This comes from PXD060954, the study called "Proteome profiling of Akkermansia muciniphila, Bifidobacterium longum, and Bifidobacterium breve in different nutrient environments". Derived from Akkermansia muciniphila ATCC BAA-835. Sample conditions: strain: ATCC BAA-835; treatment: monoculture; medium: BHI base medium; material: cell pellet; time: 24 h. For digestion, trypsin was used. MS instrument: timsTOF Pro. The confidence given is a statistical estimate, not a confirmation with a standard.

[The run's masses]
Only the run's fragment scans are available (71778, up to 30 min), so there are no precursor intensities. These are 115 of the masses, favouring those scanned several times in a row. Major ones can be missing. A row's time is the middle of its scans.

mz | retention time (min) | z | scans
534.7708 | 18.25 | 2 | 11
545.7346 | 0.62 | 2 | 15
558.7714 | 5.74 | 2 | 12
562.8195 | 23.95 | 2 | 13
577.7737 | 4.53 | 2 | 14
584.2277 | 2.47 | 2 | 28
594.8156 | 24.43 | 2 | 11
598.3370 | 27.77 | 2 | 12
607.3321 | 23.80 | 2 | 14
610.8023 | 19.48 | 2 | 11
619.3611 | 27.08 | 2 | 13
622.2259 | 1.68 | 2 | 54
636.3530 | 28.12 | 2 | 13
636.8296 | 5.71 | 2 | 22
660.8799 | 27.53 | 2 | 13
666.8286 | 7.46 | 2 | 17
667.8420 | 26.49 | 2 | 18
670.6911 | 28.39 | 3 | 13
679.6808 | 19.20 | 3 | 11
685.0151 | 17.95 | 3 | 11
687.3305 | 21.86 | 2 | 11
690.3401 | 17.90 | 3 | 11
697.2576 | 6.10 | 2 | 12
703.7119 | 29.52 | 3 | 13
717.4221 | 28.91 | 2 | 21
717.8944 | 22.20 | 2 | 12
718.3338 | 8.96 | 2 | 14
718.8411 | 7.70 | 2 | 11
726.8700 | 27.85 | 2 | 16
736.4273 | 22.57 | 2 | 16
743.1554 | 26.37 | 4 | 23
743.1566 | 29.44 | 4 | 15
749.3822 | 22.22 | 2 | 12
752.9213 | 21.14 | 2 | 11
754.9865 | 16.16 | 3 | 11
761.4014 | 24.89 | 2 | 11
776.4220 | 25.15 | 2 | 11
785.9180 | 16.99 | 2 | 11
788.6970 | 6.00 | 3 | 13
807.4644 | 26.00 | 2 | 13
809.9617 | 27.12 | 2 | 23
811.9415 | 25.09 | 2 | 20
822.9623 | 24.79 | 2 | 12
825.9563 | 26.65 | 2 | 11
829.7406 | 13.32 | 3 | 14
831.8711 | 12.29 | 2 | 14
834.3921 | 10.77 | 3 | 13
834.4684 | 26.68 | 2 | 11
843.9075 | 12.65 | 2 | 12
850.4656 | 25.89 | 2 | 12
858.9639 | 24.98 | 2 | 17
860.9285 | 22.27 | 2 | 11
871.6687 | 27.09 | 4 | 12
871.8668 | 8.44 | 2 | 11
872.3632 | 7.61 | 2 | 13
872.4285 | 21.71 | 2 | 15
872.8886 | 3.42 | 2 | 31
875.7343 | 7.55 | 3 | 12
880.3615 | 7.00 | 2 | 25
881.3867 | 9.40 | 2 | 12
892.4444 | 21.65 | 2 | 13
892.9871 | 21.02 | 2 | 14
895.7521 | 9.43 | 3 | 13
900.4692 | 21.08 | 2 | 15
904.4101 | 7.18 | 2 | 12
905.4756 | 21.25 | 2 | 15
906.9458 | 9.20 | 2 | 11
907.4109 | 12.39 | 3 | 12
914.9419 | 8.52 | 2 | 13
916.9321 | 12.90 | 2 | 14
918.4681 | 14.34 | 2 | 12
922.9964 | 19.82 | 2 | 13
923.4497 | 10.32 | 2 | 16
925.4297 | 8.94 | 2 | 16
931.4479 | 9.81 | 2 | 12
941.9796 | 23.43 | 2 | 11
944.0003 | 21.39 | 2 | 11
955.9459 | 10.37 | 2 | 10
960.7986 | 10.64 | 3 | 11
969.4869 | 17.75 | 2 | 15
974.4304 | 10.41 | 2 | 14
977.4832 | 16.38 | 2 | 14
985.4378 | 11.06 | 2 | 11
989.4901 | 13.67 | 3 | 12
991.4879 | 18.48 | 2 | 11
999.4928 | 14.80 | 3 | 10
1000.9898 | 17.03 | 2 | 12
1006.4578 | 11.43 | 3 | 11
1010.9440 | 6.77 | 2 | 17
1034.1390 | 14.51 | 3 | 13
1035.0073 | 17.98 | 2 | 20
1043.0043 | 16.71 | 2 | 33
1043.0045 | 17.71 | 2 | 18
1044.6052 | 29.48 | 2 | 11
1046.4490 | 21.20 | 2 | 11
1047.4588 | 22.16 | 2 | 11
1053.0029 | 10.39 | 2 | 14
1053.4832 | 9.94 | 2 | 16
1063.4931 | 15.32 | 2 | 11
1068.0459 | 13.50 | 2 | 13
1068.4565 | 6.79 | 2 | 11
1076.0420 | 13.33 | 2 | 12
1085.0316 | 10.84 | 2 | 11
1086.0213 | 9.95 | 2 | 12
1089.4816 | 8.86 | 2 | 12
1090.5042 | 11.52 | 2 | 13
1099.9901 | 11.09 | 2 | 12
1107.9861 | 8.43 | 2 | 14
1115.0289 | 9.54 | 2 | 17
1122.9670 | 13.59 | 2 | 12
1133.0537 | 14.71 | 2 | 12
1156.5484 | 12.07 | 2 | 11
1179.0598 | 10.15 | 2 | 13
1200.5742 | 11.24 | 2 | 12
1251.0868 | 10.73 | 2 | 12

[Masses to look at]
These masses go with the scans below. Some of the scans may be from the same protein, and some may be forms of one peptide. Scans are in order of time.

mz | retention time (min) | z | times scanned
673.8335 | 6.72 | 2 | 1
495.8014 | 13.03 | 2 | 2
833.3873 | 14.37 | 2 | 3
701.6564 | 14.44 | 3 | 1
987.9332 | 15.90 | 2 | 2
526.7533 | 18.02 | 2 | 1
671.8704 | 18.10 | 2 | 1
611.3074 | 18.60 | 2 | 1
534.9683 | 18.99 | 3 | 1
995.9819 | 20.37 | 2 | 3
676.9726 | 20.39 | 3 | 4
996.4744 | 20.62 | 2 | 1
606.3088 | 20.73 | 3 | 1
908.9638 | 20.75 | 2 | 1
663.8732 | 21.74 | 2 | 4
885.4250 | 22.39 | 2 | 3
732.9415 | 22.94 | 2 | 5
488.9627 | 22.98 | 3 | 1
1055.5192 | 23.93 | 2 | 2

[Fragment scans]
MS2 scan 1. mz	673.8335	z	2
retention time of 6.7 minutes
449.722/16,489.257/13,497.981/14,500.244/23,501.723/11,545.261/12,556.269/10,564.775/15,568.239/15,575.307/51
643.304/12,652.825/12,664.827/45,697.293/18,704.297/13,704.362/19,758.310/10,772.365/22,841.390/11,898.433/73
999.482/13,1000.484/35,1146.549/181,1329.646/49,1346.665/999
Peak assignments:
  575.307 y5
  704.362 y6 +E
  898.433 y8 +GH
  449.722 y8++
  999.482 y9 +T
  500.244 y9++
  1146.549 y10 +F
  772.365 b7
  564.775 y10-H2O++
  664.827 precursor-H2O++
  1346.665 precursor
Leading candidate: TVFTGHEGENKK 0.90
Source protein: uroporphyrinogen-III C-methyltransferase (Amuc_0896, B2UQJ4)

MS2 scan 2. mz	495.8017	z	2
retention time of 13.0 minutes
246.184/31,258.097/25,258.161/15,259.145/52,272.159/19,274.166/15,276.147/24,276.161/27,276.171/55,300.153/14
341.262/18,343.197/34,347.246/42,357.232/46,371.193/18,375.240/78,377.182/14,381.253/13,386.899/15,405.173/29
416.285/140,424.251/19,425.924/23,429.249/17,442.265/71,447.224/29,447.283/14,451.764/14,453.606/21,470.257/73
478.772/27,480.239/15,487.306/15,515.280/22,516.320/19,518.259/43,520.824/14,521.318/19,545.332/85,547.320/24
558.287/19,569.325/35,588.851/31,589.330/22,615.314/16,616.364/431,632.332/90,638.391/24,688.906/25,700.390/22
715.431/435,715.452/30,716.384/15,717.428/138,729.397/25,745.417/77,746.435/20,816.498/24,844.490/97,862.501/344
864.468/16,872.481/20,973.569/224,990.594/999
Peak assignments:
  246.184 y2 +VK
  416.285 y4 +GL
  545.332 y5 +E
  616.364 y6 +A
  715.431 y7 +V
  862.501 y8 +F
  276.171 b2 +KF
  375.240 b3 +V
  632.332 b6 +AEG
  745.417 b7 +L
  844.490 b8 +V
  258.161 b2-H2O
  259.145 b2-NH3
  357.232 b3-H2O
  429.249 b4-NH3
  558.287 b5-NH3
  615.314 b6-NH3
  347.246 a3
  717.428 a7
  816.498 a8
  990.594 precursor
  300.153 VAE internal
  371.193 AEGL internal
  447.224 FVAE internal
Leading candidate: KFVAEGLVK 0.99
Source protein: uroporphyrinogen-III C-methyltransferase (Amuc_0896, B2UQJ4)

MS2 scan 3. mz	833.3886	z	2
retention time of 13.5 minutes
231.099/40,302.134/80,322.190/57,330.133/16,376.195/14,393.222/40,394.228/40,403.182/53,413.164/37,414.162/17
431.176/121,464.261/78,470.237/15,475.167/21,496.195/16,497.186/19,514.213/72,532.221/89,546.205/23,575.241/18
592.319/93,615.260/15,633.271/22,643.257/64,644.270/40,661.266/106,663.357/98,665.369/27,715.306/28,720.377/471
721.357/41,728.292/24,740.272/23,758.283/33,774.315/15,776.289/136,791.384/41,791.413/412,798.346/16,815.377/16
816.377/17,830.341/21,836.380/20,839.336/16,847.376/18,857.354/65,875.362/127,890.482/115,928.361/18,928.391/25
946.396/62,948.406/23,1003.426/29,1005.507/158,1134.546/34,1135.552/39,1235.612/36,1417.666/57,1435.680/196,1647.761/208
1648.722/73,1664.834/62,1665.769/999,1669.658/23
Peak assignments:
  322.190 y2 +FR
  393.222 y3 +A
  464.261 y4 +A
  592.319 y5 +Q
  663.357 y6 +A
  720.377 y7 +G
  791.413 y8 +A
  890.482 y9 +V
  1005.507 y10 +D
  1134.546 y11 +E
  1235.612 y12 +T
  1435.680 y14 +AE
  231.099 b2 +TE
  302.134 b3 +A
  431.176 b4 +E
  532.221 b5 +T
  661.266 b6 +E
  776.289 b7 +D
  875.362 b8 +V
  946.396 b9 +A
  1003.426 b10 +G
  376.195 y3-NH3
  1417.666 y14-H2O
  413.164 b4-H2O
  514.213 b5-H2O
  643.257 b6-H2O
  758.283 b7-H2O
  857.354 b8-H2O
  928.391 b9-H2O
  403.182 a4
  633.271 a6
  1665.769 precursor
  475.167 ETED internal
  1135.552 y11 isotope
Leading candidate: TEAETEDVAGAQAAFR 0.99
Source protein: uroporphyrinogen-III C-methyltransferase (Amuc_0896, B2UQJ4)

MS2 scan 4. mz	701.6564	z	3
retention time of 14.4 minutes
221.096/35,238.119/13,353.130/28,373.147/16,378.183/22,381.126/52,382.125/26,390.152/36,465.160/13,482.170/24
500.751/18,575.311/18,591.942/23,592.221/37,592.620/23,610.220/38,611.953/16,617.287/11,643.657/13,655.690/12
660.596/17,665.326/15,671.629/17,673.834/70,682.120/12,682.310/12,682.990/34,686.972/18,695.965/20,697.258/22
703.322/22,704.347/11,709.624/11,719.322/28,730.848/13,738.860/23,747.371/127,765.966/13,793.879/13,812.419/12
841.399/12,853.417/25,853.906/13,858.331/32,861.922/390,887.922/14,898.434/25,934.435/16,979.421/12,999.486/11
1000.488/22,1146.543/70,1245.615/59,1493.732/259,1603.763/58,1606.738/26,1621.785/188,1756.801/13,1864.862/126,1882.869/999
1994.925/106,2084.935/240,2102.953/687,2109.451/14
Relative to scan 1, the neutral mass is about 756.29 Da heavier. The peaks in common include scan 1's y5, y6, y8, y9 and y10.
Peak assignments:
  575.311 y5
  704.347 y6 +E
  898.434 y8 +GH
  999.486 y9 +T
  1146.543 y10 +F
  1245.615 y11 +V
  673.834 y12++ +T
  1493.732 y13 +F
  747.371 y13++
  1621.785 y14 +Q
  861.922 y15++ +T
  1882.869 y16 +C[+57.0215]
  221.096 b2 +GY
  381.126 b3 +C[+57.0215]
  482.170 b4 +T
  610.220 b5 +Q
  858.331 b7 +FT
  665.326 y12-NH3++
  738.860 y13-NH3++
  1603.763 y14-H2O
  853.417 y15-NH3++
  1864.862 y16-H2O
  592.221 b5-H2O
  353.130 a3
  2102.953 precursor
Leading candidate: GYC[+57.0215]TQFTVFTGHEGENKK 0.99
Source protein: uroporphyrinogen-III C-methyltransferase (Amuc_0896, B2UQJ4)

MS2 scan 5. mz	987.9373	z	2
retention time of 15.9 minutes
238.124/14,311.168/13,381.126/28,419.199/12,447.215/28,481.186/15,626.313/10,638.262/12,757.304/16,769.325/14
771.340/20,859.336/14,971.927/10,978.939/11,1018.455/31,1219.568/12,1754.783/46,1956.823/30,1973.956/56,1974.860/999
Against scan 4, the neutral mass is about 128.09 Da lighter. Recurring here: that scan's b3. Moved by the same mass: scan 4's y5 to 447.215 (y4 here), y10 to 1018.455 (y9 here), y16 to 1754.783 (y15 here).
Peak assignments:
  447.215 y4
  1018.455 y9
  1754.783 y15
  381.126 b3 +GYC[+57.0215]
  757.304 b6 +TQF
  978.939 precursor-H2O++
  1974.860 precursor
Leading candidate: GYC[+57.0215]TQFTVFTGHEGENK 0.90
Source protein: uroporphyrinogen-III C-methyltransferase (Amuc_0896, B2UQJ4)

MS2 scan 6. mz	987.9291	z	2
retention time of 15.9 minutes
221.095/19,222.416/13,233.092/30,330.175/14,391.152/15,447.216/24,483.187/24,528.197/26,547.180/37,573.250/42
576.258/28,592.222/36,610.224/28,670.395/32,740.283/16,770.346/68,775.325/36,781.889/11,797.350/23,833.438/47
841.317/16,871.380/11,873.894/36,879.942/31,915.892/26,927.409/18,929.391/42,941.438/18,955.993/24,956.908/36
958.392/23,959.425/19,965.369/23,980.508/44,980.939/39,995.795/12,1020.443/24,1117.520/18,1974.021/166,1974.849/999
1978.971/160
Against scan 4, the neutral mass is about 128.10 Da lighter. Shared peaks include that scan's b2 and b5. Moved by the same mass: scan 4's y5 to 447.216 (y4 here), y8 to 770.346 (y7 here), y9 to 871.380 (y8 here), y11 to 1117.520 (y10 here).
Peak assignments:
  447.216 y4
  576.258 y5 +E
  770.346 y7 +GH
  871.380 y8 +T
  1117.520 y10 +VF
  959.425 y16++
  221.095 b2 +GY
  610.224 b5 +C[+57.0215]TQ
  592.222 b5-H2O
  841.317 b7-NH3
  1974.849 precursor
Leading candidate: GYC[+57.0215]TQFTVFTGHEGENK 0.90
Source protein: uroporphyrinogen-III C-methyltransferase (Amuc_0896, B2UQJ4)

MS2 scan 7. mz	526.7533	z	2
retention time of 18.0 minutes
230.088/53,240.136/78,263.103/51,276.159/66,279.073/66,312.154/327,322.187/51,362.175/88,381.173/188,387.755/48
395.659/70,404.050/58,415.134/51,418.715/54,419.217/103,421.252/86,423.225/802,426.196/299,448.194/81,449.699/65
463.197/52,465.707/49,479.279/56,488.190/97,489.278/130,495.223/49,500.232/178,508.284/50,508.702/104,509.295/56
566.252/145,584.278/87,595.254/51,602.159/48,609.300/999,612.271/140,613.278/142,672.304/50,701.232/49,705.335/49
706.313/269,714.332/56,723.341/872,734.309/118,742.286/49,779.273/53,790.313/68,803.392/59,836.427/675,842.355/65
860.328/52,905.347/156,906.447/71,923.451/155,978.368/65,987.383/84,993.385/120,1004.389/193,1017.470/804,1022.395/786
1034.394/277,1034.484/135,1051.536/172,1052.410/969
Peak assignments:
  276.159 y2 +EK
  423.225 y3 +F
  609.300 y4 +W
  723.341 y5 +N
  362.175 y5++
  836.427 y6 +L
  418.715 y6++
  923.451 y7 +S
  705.335 y5-H2O
  706.313 y5-NH3
  906.447 y7-NH3
  312.154 b3-H2O
  426.196 b4-H2O
  612.271 b5-H2O
  448.194 NWF internal
  463.197 WFE internal
Leading candidate: ESLNWFEK 0.99
Source protein: uroporphyrinogen-III C-methyltransferase (Amuc_0896, B2UQJ4)

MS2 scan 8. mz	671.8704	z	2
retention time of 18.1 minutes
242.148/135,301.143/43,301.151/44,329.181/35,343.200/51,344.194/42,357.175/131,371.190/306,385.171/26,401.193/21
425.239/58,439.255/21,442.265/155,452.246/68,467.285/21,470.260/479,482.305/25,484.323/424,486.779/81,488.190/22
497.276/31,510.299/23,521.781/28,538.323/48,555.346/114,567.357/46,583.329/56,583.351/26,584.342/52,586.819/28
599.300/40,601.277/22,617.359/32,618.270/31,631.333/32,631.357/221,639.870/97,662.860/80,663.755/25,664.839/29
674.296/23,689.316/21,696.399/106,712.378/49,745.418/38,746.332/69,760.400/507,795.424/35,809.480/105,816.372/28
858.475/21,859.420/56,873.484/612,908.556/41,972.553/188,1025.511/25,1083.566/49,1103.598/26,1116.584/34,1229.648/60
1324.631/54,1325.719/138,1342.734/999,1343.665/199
Peak assignments:
  484.323 y4
  631.357 y5 +M[+15.9949]
  760.400 y6 +E
  873.484 y7 +L
  972.553 y8 +V
  486.779 y8++
  586.819 y10++ +AE
  1229.648 y11 +G
  242.148 b3 +LGA
  371.190 b4 +E
  470.260 b5 +V
  859.420 b8 +LEM[+15.9949]
  567.357 y5-CH4SO
  696.399 y6-CH4SO
  809.480 y7-CH4SO
  908.556 y8-CH4SO
  452.246 b5-H2O
  795.424 b8-CH4SO
  442.265 a5
  639.870 precursor-CH4SO++
  662.860 precursor-H2O++
  1342.734 precursor
  357.175 GAEV internal
Leading candidate: LGAEVLEM[+15.9949]PVIR 0.99
Source protein: uroporphyrinogen-III C-methyltransferase (Amuc_0896, B2UQJ4)

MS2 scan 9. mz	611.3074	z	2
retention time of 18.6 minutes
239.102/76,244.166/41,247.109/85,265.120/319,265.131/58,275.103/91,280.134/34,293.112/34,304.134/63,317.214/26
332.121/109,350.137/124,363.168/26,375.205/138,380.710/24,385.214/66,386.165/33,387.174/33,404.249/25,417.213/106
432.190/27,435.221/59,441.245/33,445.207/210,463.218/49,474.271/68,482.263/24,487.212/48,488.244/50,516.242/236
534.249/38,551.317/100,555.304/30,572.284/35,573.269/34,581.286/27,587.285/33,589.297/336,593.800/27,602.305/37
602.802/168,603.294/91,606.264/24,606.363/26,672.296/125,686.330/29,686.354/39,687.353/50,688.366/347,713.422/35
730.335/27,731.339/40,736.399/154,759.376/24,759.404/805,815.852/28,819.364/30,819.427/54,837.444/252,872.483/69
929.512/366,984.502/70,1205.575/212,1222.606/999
Peak assignments:
  244.166 y2 +PK
  375.205 y3 +M
  474.271 y4 +V
  589.297 y5 +D
  688.366 y6 +V
  759.404 y7 +A
  872.483 y8 +L
  929.512 y9 +G
  293.112 b2 +EY
  350.137 b3 +G
  463.218 b4 +L
  534.249 b5 +A
  572.284 y5-NH3
  275.103 b2-H2O
  332.121 b3-H2O
  445.207 b4-H2O
  516.242 b5-H2O
  730.335 b7-H2O
  265.120 a2
  435.221 a4
  602.305 precursor-H2O++
  602.802 precursor-NH3++
Leading candidate: EYGLAVDVMPK 0.90
Source protein: uroporphyrinogen-III C-methyltransferase (Amuc_0896, B2UQJ4)

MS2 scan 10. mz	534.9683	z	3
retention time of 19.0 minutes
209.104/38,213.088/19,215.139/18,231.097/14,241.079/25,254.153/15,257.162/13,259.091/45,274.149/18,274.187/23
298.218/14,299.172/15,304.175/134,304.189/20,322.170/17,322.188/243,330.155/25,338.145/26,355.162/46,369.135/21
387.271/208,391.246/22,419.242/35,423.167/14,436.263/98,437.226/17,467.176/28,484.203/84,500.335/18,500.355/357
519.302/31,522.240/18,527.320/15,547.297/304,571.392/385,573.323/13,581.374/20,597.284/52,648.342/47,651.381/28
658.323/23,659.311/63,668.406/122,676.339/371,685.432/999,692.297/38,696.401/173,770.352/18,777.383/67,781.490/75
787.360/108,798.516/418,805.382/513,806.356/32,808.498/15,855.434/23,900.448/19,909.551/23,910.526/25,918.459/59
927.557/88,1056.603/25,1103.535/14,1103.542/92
Peak assignments:
  274.187 y2 +VR
  387.271 y3 +L
  500.355 y4 +L
  571.392 y5 +A
  685.432 y6 +N
  798.516 y7 +I
  927.557 y8 +E
  1056.603 y9 +E
  209.104 b2 +HA
  322.188 b3 +L
  419.242 b4 +P
  547.297 b5 +Q
  274.149 b5++
  676.339 b6 +E
  805.382 b7 +E
  918.459 b8 +I
  1103.542 b10 +NA
  257.162 y2-NH3
  668.406 y6-NH3
  781.490 y7-NH3
  391.246 y7-NH3++
  909.551 y8-H2O
  910.526 y8-NH3
  304.175 b3-H2O
  658.323 b6-H2O
  659.311 b6-NH3
  330.155 b6-NH3++
  787.360 b7-H2O
  900.448 b8-H2O
  519.302 a5
  648.342 a6
  777.383 a7
  231.097 EE-CO internal
  241.079 EE-H2O internal
  259.091 EE internal
  299.172 INA internal
  355.162 PQE internal
  484.203 PQEE internal
  597.284 PQEEI internal
Leading candidate: HALPQEEINALLVR 0.99
Source protein: uroporphyrinogen-III C-methyltransferase (Amuc_0896, B2UQJ4)

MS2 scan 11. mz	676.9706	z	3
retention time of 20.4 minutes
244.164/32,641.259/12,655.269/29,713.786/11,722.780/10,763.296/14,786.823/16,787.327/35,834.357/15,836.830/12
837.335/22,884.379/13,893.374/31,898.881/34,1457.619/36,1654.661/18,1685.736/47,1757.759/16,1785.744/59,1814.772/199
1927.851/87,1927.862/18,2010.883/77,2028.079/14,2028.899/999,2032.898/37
Peak assignments:
  244.164 y2 +PK
  1457.619 y12
  786.823 y13++ +D
  1685.736 y14 +L
  1814.772 y15 +E
  1927.862 y16 +L
  1785.744 b15
  834.357 y14-H2O++
  898.881 y15-H2O++
  1654.661 b14-H2O
  1757.759 a15
  2028.899 precursor
Leading candidate: TLELDDNDNLQDTFIPK and a calcium ion in place of two protons (+37.947 Da), position not fixed by the fragments 0.40
Source protein: Prepilin-type N-terminal cleavage/methylation domain-containing protein (Amuc_0394, B2UNC1), if the peptide is right

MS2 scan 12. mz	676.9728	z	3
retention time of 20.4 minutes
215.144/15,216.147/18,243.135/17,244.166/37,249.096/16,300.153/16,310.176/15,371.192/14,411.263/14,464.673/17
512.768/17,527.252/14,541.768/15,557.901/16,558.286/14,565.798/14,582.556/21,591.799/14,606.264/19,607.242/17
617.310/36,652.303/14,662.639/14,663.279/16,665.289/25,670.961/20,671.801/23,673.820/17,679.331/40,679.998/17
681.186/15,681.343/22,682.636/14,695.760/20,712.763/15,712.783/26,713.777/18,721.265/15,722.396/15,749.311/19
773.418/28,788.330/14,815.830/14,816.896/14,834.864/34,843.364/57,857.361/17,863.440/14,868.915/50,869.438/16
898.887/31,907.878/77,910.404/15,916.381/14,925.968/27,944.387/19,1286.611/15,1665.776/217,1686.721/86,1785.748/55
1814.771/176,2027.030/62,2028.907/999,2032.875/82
Peak assignments: none made
Leading candidate: no reliable match

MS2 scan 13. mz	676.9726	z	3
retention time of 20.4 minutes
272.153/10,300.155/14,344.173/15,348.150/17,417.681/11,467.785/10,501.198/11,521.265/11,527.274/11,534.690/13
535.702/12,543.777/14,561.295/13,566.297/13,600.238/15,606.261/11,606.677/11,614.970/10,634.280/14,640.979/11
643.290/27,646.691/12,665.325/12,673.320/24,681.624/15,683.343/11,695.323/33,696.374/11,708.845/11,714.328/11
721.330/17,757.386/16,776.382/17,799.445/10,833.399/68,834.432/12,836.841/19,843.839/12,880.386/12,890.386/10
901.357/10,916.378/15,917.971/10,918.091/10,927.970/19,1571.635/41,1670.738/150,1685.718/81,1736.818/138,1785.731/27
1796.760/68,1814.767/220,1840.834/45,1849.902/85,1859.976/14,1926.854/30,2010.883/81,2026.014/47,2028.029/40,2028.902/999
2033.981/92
Peak assignments:
  1685.718 y14
  1814.767 y15 +E
  643.290 y16+++ +L
  1785.731 b15
  606.261 y10-NH3++
  1796.760 y15-H2O
  2028.902 precursor
Leading candidate: TLELDDNDNLQDTFIPK, carrying a calcium ion in place of two protons (+37.947 Da) at an undetermined site 0.35
Source protein: Prepilin-type N-terminal cleavage/methylation domain-containing protein (Amuc_0394, B2UNC1), if the peptide is right

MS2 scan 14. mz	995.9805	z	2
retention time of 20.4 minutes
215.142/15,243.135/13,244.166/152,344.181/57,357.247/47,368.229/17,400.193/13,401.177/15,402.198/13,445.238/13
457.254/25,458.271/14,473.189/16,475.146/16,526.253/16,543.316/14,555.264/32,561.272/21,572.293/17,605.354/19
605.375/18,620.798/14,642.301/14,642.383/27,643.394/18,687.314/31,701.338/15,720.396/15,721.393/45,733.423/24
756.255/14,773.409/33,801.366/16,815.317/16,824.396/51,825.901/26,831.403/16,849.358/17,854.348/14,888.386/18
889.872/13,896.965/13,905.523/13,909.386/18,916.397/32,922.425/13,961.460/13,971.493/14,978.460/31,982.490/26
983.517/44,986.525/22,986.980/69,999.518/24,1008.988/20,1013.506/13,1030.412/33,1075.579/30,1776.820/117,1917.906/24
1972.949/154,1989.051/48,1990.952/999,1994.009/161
Peak assignments:
  244.166 y2 +PK
  357.247 y3 +I
  605.375 y5 +TF
  720.396 y6 +D
  1075.579 y9 +NLQ
  824.396 y14++
  1776.820 y15 +E
  215.142 b2 +TL
  344.181 b3 +E
  572.293 b5 +LD
  687.314 b6 +D
  801.366 b7 +N
  916.397 b8 +D
  701.338 y12-H2O++
  986.980 precursor-H2O++
  1990.952 precursor
  473.189 ELDD internal
Leading candidate: TLELDDNDNLQDTFIPK 0.99
Source protein: Prepilin-type N-terminal cleavage/methylation domain-containing protein (Amuc_0394, B2UNC1)

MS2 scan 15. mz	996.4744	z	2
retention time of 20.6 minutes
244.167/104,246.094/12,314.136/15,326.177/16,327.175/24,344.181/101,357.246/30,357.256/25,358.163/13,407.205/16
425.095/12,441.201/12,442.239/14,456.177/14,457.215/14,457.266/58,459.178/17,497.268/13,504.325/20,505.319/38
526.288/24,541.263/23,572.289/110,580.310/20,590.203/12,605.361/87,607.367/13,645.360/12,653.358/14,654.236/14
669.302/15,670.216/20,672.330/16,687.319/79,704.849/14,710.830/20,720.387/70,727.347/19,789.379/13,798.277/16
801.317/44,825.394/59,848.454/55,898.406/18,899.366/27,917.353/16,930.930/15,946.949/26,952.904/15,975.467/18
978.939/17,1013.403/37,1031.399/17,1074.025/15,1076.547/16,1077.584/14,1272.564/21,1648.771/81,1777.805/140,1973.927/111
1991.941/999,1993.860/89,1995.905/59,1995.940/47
Against scan 14, the neutral mass is about 0.99 Da heavier. Recurring here: scan 14's b3, b5, b6, y2, y3, y5 and y6. Moved by the same mass: scan 14's y9 to 1076.547, y15 to 1777.805.
Peak assignments:
  244.167 y2 +PK
  357.246 y3 +I
  504.325 y4 +F
  605.361 y5 +T
  720.387 y6 +D
  848.454 y7 +Q
  1076.547 y9 +N[+0.9840]L
  710.830 y12++ +DND
  1648.771 y14 +LD
  1777.805 y15 +E
  344.181 b3 +TLE
  457.266 b4 +L
  572.289 b5 +D
  687.319 b6 +D
  1031.399 b9 +NDN[+0.9840]
  1272.564 b11 +LQ
  326.177 b3-H2O
  669.302 b6-H2O
  899.366 b8-NH3
  1013.403 b9-H2O
  1991.941 precursor
  358.163 ELD internal
Leading candidate: TLELDDNDN[+0.9840]LQDTFIPK 0.90; TLELDDN[+0.9840]DNLQDTFIPK 0.05
The site of the modification is ambiguous.
Source protein: Prepilin-type N-terminal cleavage/methylation domain-containing protein (Amuc_0394, B2UNC1)

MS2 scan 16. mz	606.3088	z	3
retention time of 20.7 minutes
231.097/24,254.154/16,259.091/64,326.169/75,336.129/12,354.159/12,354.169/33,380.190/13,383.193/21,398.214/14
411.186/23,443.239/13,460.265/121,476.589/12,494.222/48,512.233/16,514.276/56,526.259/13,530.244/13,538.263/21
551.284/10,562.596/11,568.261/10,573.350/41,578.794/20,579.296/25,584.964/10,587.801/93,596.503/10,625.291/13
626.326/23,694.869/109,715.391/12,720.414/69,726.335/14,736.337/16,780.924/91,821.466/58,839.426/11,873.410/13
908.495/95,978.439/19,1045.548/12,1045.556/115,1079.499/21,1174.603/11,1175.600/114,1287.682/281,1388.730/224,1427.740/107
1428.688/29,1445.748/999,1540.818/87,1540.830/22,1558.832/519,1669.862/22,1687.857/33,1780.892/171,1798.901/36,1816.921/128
Peak assignments:
  460.265 y3 +WVR
  573.350 y4 +L
  720.414 y5 +F
  821.466 y6 +T
  908.495 y7 +S
  1045.556 y8 +H
  1174.603 y9 +E
  587.801 y9++
  1287.682 y10 +I
  1388.730 y11 +T
  694.869 y11++
  1445.748 y12 +G
  1558.832 y13 +I
  259.091 b2 +EE
  530.244 b5 +IGT
  443.239 y3-NH3
  514.276 y8-H2O++
  578.794 y9-H2O++
  1427.740 y12-H2O
  1540.830 y13-H2O
  1669.862 y14-H2O
  354.169 b3-H2O
  411.186 b4-H2O
  512.233 b5-H2O
  1079.499 b10-H2O
  231.097 a2
  1816.921 precursor
  380.190 IEH internal
  579.296 y9-H2O++ isotope
Leading candidate: EEIGTIEHSTFLWVR 0.99
Source protein: uroporphyrinogen-III C-methyltransferase (Amuc_0896, B2UQJ4)

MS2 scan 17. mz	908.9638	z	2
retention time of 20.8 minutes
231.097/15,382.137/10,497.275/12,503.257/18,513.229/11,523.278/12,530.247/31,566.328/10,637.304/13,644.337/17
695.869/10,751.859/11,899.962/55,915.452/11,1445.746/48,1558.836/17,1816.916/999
The same neutral mass as scan 16, in a different charge state and at about the same time. The peaks in common include that scan's b5, y12 and y13.
Peak assignments:
  523.278 y8++
  644.337 y10++ +IE
  1445.746 y12 +GT
  1558.836 y13 +I
  530.247 b5
  231.097 a2
  899.962 precursor-H2O++
  1816.916 precursor
Leading candidate: EEIGTIEHSTFLWVR 0.90
Source protein: uroporphyrinogen-III C-methyltransferase (Amuc_0896, B2UQJ4)

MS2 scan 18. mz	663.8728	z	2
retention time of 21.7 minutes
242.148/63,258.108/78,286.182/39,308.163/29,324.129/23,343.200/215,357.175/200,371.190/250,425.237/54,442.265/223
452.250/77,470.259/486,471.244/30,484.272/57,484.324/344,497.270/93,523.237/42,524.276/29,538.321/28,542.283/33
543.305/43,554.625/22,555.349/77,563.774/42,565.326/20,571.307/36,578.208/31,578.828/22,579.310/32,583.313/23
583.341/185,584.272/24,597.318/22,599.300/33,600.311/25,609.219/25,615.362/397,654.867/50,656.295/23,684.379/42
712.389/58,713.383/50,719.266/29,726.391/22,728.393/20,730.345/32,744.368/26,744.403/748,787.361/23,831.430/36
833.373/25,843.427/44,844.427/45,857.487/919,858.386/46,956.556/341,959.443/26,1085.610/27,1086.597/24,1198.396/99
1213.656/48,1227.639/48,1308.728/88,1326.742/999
Relative to scan 8, the neutral mass is about 16.00 Da lighter. Shared peaks include that scan's b3, b4, b5 and y4. Moved by the same mass: scan 8's b8 to 843.427, y5 to 615.362, y6 to 744.403, y7 to 857.487, y8 to 956.556.
Peak assignments:
  484.324 y4
  615.362 y5 +M
  744.403 y6 +E
  857.487 y7 +L
  956.556 y8 +V
  1085.610 y9 +E
  543.305 y9++
  578.828 y10++ +A
  1213.656 y11 +G
  242.148 b3 +LGA
  371.190 b4 +E
  470.259 b5 +V
  583.341 b6 +L
  712.389 b7 +E
  843.427 b8 +M
  726.391 y6-H2O
  452.250 b5-H2O
  565.326 b6-H2O
  442.265 a5
  555.349 a6
  654.867 precursor-H2O++
  1326.742 precursor
  258.108 GAE internal
  357.175 GAEV internal
  471.244 EVLE internal
  844.427 b8 isotope
Leading candidate: LGAEVLEMPVIR 0.99
Source protein: uroporphyrinogen-III C-methyltransferase (Amuc_0896, B2UQJ4)

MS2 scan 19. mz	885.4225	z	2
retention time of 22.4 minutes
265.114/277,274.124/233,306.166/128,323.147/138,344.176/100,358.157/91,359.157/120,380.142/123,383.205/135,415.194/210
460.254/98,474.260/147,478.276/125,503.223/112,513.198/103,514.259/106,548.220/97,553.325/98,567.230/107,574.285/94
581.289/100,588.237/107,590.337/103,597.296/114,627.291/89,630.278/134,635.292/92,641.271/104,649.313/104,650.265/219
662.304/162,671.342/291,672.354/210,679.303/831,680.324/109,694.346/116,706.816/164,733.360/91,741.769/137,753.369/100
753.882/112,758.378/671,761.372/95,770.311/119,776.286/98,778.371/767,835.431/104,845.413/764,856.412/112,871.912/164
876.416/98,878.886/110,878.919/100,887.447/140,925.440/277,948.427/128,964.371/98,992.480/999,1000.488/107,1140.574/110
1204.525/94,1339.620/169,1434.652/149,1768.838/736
Peak assignments:
  460.254 y4
  574.285 y5 +N
  671.342 y6 +P
  758.378 y7 +S
  845.413 y8 +S
  992.480 y9 +F
  753.369 y13++
  265.114 b2 +TY
  380.142 b3 +D
  679.303 b5 +WL
  778.371 b6 +V
  925.440 b7 +F
  548.220 b4-H2O
  876.416 precursor-H2O++
  415.194 DWL internal
  514.259 DWLV internal
Leading candidate: TYDWLVFSSPNGVER 0.99
Source protein: uroporphyrinogen-III C-methyltransferase (Amuc_0896, B2UQJ4)

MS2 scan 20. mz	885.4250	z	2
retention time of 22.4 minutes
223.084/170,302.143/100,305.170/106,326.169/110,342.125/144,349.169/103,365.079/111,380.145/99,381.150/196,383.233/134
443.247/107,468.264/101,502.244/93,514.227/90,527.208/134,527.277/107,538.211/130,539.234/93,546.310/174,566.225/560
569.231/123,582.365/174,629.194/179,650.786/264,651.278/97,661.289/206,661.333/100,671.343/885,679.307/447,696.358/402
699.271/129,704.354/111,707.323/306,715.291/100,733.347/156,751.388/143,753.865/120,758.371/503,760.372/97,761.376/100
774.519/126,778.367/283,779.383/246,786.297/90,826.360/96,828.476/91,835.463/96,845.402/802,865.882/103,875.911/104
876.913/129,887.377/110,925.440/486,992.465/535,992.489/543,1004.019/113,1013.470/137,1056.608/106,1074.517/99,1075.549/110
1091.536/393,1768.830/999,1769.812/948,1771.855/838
The same precursor as scan 19 and at about the same time. The peaks in common include that scan's b3, b5, b6, b7, y6, y7, y8 and y9.
Peak assignments:
  671.343 y6
  758.371 y7 +S
  845.402 y8 +S
  992.489 y9 +F
  1091.536 y10 +V
  380.145 b3 +TYD
  566.225 b4 +W
  679.307 b5 +L
  778.367 b6 +V
  925.440 b7 +F
  1074.517 y10-NH3
  661.289 b5-H2O
  760.372 b6-H2O
  876.913 precursor-NH3++
Leading candidate: TYDWLVFSSPNGVER 0.99
Source protein: uroporphyrinogen-III C-methyltransferase (Amuc_0896, B2UQJ4)

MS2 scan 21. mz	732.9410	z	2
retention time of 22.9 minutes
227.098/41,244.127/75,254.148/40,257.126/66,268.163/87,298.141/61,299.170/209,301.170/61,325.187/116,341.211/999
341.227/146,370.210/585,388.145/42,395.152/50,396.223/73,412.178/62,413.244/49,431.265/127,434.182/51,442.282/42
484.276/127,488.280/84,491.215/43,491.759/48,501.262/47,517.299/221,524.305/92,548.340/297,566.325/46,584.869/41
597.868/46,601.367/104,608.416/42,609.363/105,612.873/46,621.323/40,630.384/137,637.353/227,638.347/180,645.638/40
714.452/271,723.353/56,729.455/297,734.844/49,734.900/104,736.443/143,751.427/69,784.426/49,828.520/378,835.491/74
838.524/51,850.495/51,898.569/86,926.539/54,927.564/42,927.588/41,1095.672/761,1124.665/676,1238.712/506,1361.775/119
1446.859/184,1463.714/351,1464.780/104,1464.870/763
Peak assignments:
  517.299 y5
  630.384 y6 +I
  729.455 y7 +V
  828.520 y8 +V
  927.588 y9 +V
  1095.672 y11 +PA
  548.340 y11++
  299.170 b4
  370.210 b5 +A
  736.443 b9
  835.491 b10 +V
Leading candidate: AGLGAPAVVVIGDVVK 0.90
Source protein: uroporphyrinogen-III C-methyltransferase (Amuc_0896, B2UQJ4)

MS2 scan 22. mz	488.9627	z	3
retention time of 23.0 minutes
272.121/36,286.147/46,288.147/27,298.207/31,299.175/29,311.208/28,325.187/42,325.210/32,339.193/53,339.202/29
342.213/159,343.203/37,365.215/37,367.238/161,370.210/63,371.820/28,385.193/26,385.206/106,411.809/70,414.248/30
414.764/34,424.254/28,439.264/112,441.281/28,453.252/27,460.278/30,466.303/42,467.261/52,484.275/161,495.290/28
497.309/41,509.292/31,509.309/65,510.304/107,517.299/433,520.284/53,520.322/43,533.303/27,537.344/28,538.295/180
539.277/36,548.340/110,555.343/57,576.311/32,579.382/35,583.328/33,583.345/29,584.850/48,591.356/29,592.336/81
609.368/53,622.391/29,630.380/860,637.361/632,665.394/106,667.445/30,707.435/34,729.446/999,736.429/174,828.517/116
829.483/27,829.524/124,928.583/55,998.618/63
The same neutral mass as scan 21, in a different charge state and at about the same time. Recurring here: that scan's b4, b5, b9, y5, y6, y7, y8 and y11++.
Peak assignments:
  460.278 y4
  517.299 y5 +G
  630.380 y6 +I
  729.446 y7 +V
  828.517 y8 +V
  414.764 y8++
  998.618 y10 +AV
  548.340 y11++ +P
  299.175 b4
  370.210 b5 +A
  467.261 b6 +P
  538.295 b7 +A
  637.361 b8 +V
  736.429 b9 +V
  520.284 b7-H2O
  342.213 a5
  439.264 a6
  510.304 a7
  609.368 a8
  272.121 GDV internal
  339.202 LGAP internal
  385.206 VIGD internal
  466.303 PAVVV internal
  579.382 PAVVVI internal
Leading candidate: AGLGAPAVVVIGDVVK 0.99
Source protein: uroporphyrinogen-III C-methyltransferase (Amuc_0896, B2UQJ4)

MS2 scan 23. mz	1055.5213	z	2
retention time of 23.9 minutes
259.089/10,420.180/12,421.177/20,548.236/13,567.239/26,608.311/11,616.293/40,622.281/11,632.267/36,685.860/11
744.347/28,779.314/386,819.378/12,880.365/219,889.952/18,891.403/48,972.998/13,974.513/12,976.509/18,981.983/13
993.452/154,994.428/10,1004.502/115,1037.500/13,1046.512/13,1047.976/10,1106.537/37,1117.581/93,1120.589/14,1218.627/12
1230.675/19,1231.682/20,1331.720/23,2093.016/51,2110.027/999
Peak assignments:
  420.180 y4
  567.239 y5 +F
  779.314 y7 +PD
  880.365 y8 +T
  993.452 y9 +L
  1106.537 y10 +I
  616.293 b6
  744.347 b7 +Q
  1004.502 b9 +FL
  1117.581 b10 +I
  1230.675 b11 +L
  1331.720 b12 +T
  981.983 b18++
  259.089 y2-NH3
  972.998 b18-H2O++
  976.509 a9
  1046.512 precursor-H2O++
  2110.027 precursor
  632.267 PDFSGQ internal
  1231.682 b11 isotope
Leading candidate: GKDISDQFLILTPDFSGQE 0.99
Source protein: Prepilin-type N-terminal cleavage/methylation domain-containing protein (Amuc_0394, B2UNC1)

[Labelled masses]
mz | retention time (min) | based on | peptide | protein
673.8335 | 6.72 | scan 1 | TVFTGHEGENKK | uroporphyrinogen-III C-methyltransferase (B2UQJ4)
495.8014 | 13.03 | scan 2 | KFVAEGLVK | uroporphyrinogen-III C-methyltransferase (B2UQJ4)
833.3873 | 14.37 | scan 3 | TEAETEDVAGAQAAFR | uroporphyrinogen-III C-methyltransferase (B2UQJ4)
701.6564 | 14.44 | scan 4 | GYC[+57.0215]TQFTVFTGHEGENKK | uroporphyrinogen-III C-methyltransferase (B2UQJ4)
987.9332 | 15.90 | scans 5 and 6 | GYC[+57.0215]TQFTVFTGHEGENK | uroporphyrinogen-III C-methyltransferase (B2UQJ4)
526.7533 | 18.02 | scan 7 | ESLNWFEK | uroporphyrinogen-III C-methyltransferase (B2UQJ4)
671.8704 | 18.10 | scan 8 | LGAEVLEM[+15.9949]PVIR | uroporphyrinogen-III C-methyltransferase (B2UQJ4)
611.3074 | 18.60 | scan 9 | EYGLAVDVMPK | uroporphyrinogen-III C-methyltransferase (B2UQJ4)
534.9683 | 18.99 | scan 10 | HALPQEEINALLVR | uroporphyrinogen-III C-methyltransferase (B2UQJ4)
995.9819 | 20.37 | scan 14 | TLELDDNDNLQDTFIPK | Prepilin-type N-terminal cleavage/methylation domain-containing protein (B2UNC1)
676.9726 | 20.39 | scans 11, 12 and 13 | TLELDDNDNLQDTFIPK, carrying a calcium ion in place of two protons (+37.947 Da) at an undetermined site (only a guess) | Prepilin-type N-terminal cleavage/methylation domain-containing protein (B2UNC1), if the peptide is right
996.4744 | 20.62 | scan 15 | TLELDDNDN[+0.9840]LQDTFIPK (site uncertain) | Prepilin-type N-terminal cleavage/methylation domain-containing protein (B2UNC1)
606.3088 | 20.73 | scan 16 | EEIGTIEHSTFLWVR | uroporphyrinogen-III C-methyltransferase (B2UQJ4)
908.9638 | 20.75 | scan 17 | EEIGTIEHSTFLWVR | uroporphyrinogen-III C-methyltransferase (B2UQJ4)
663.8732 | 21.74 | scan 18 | LGAEVLEMPVIR | uroporphyrinogen-III C-methyltransferase (B2UQJ4)
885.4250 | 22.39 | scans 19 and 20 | TYDWLVFSSPNGVER | uroporphyrinogen-III C-methyltransferase (B2UQJ4)
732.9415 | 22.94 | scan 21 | AGLGAPAVVVIGDVVK | uroporphyrinogen-III C-methyltransferase (B2UQJ4)
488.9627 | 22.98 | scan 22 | AGLGAPAVVVIGDVVK | uroporphyrinogen-III C-methyltransferase (B2UQJ4)
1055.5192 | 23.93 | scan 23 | GKDISDQFLILTPDFSGQE | Prepilin-type N-terminal cleavage/methylation domain-containing protein (B2UNC1)

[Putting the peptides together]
- Scans 1, 2, 3, 4, 5, 6, 7, 8, 9, 10, 16, 17, 18, 19, 20, 21 and 22: 12 peptides of uroporphyrinogen-III C-methyltransferase (Amuc_0896, B2UQJ4). These scans cover residues 63-76, 136-153, 224-239, 242-249, 276-287, 306-320, 353-372, 379-393 and 420-435 of its 506 residues.
- Scans 14, 15 and 23: 2 peptides of Prepilin-type N-terminal cleavage/methylation domain-containing protein (Amuc_0394, B2UNC1). These scans cover residues 215-231 and 234-252 of its 252 residues. Scans 11 and 13 may belong here too.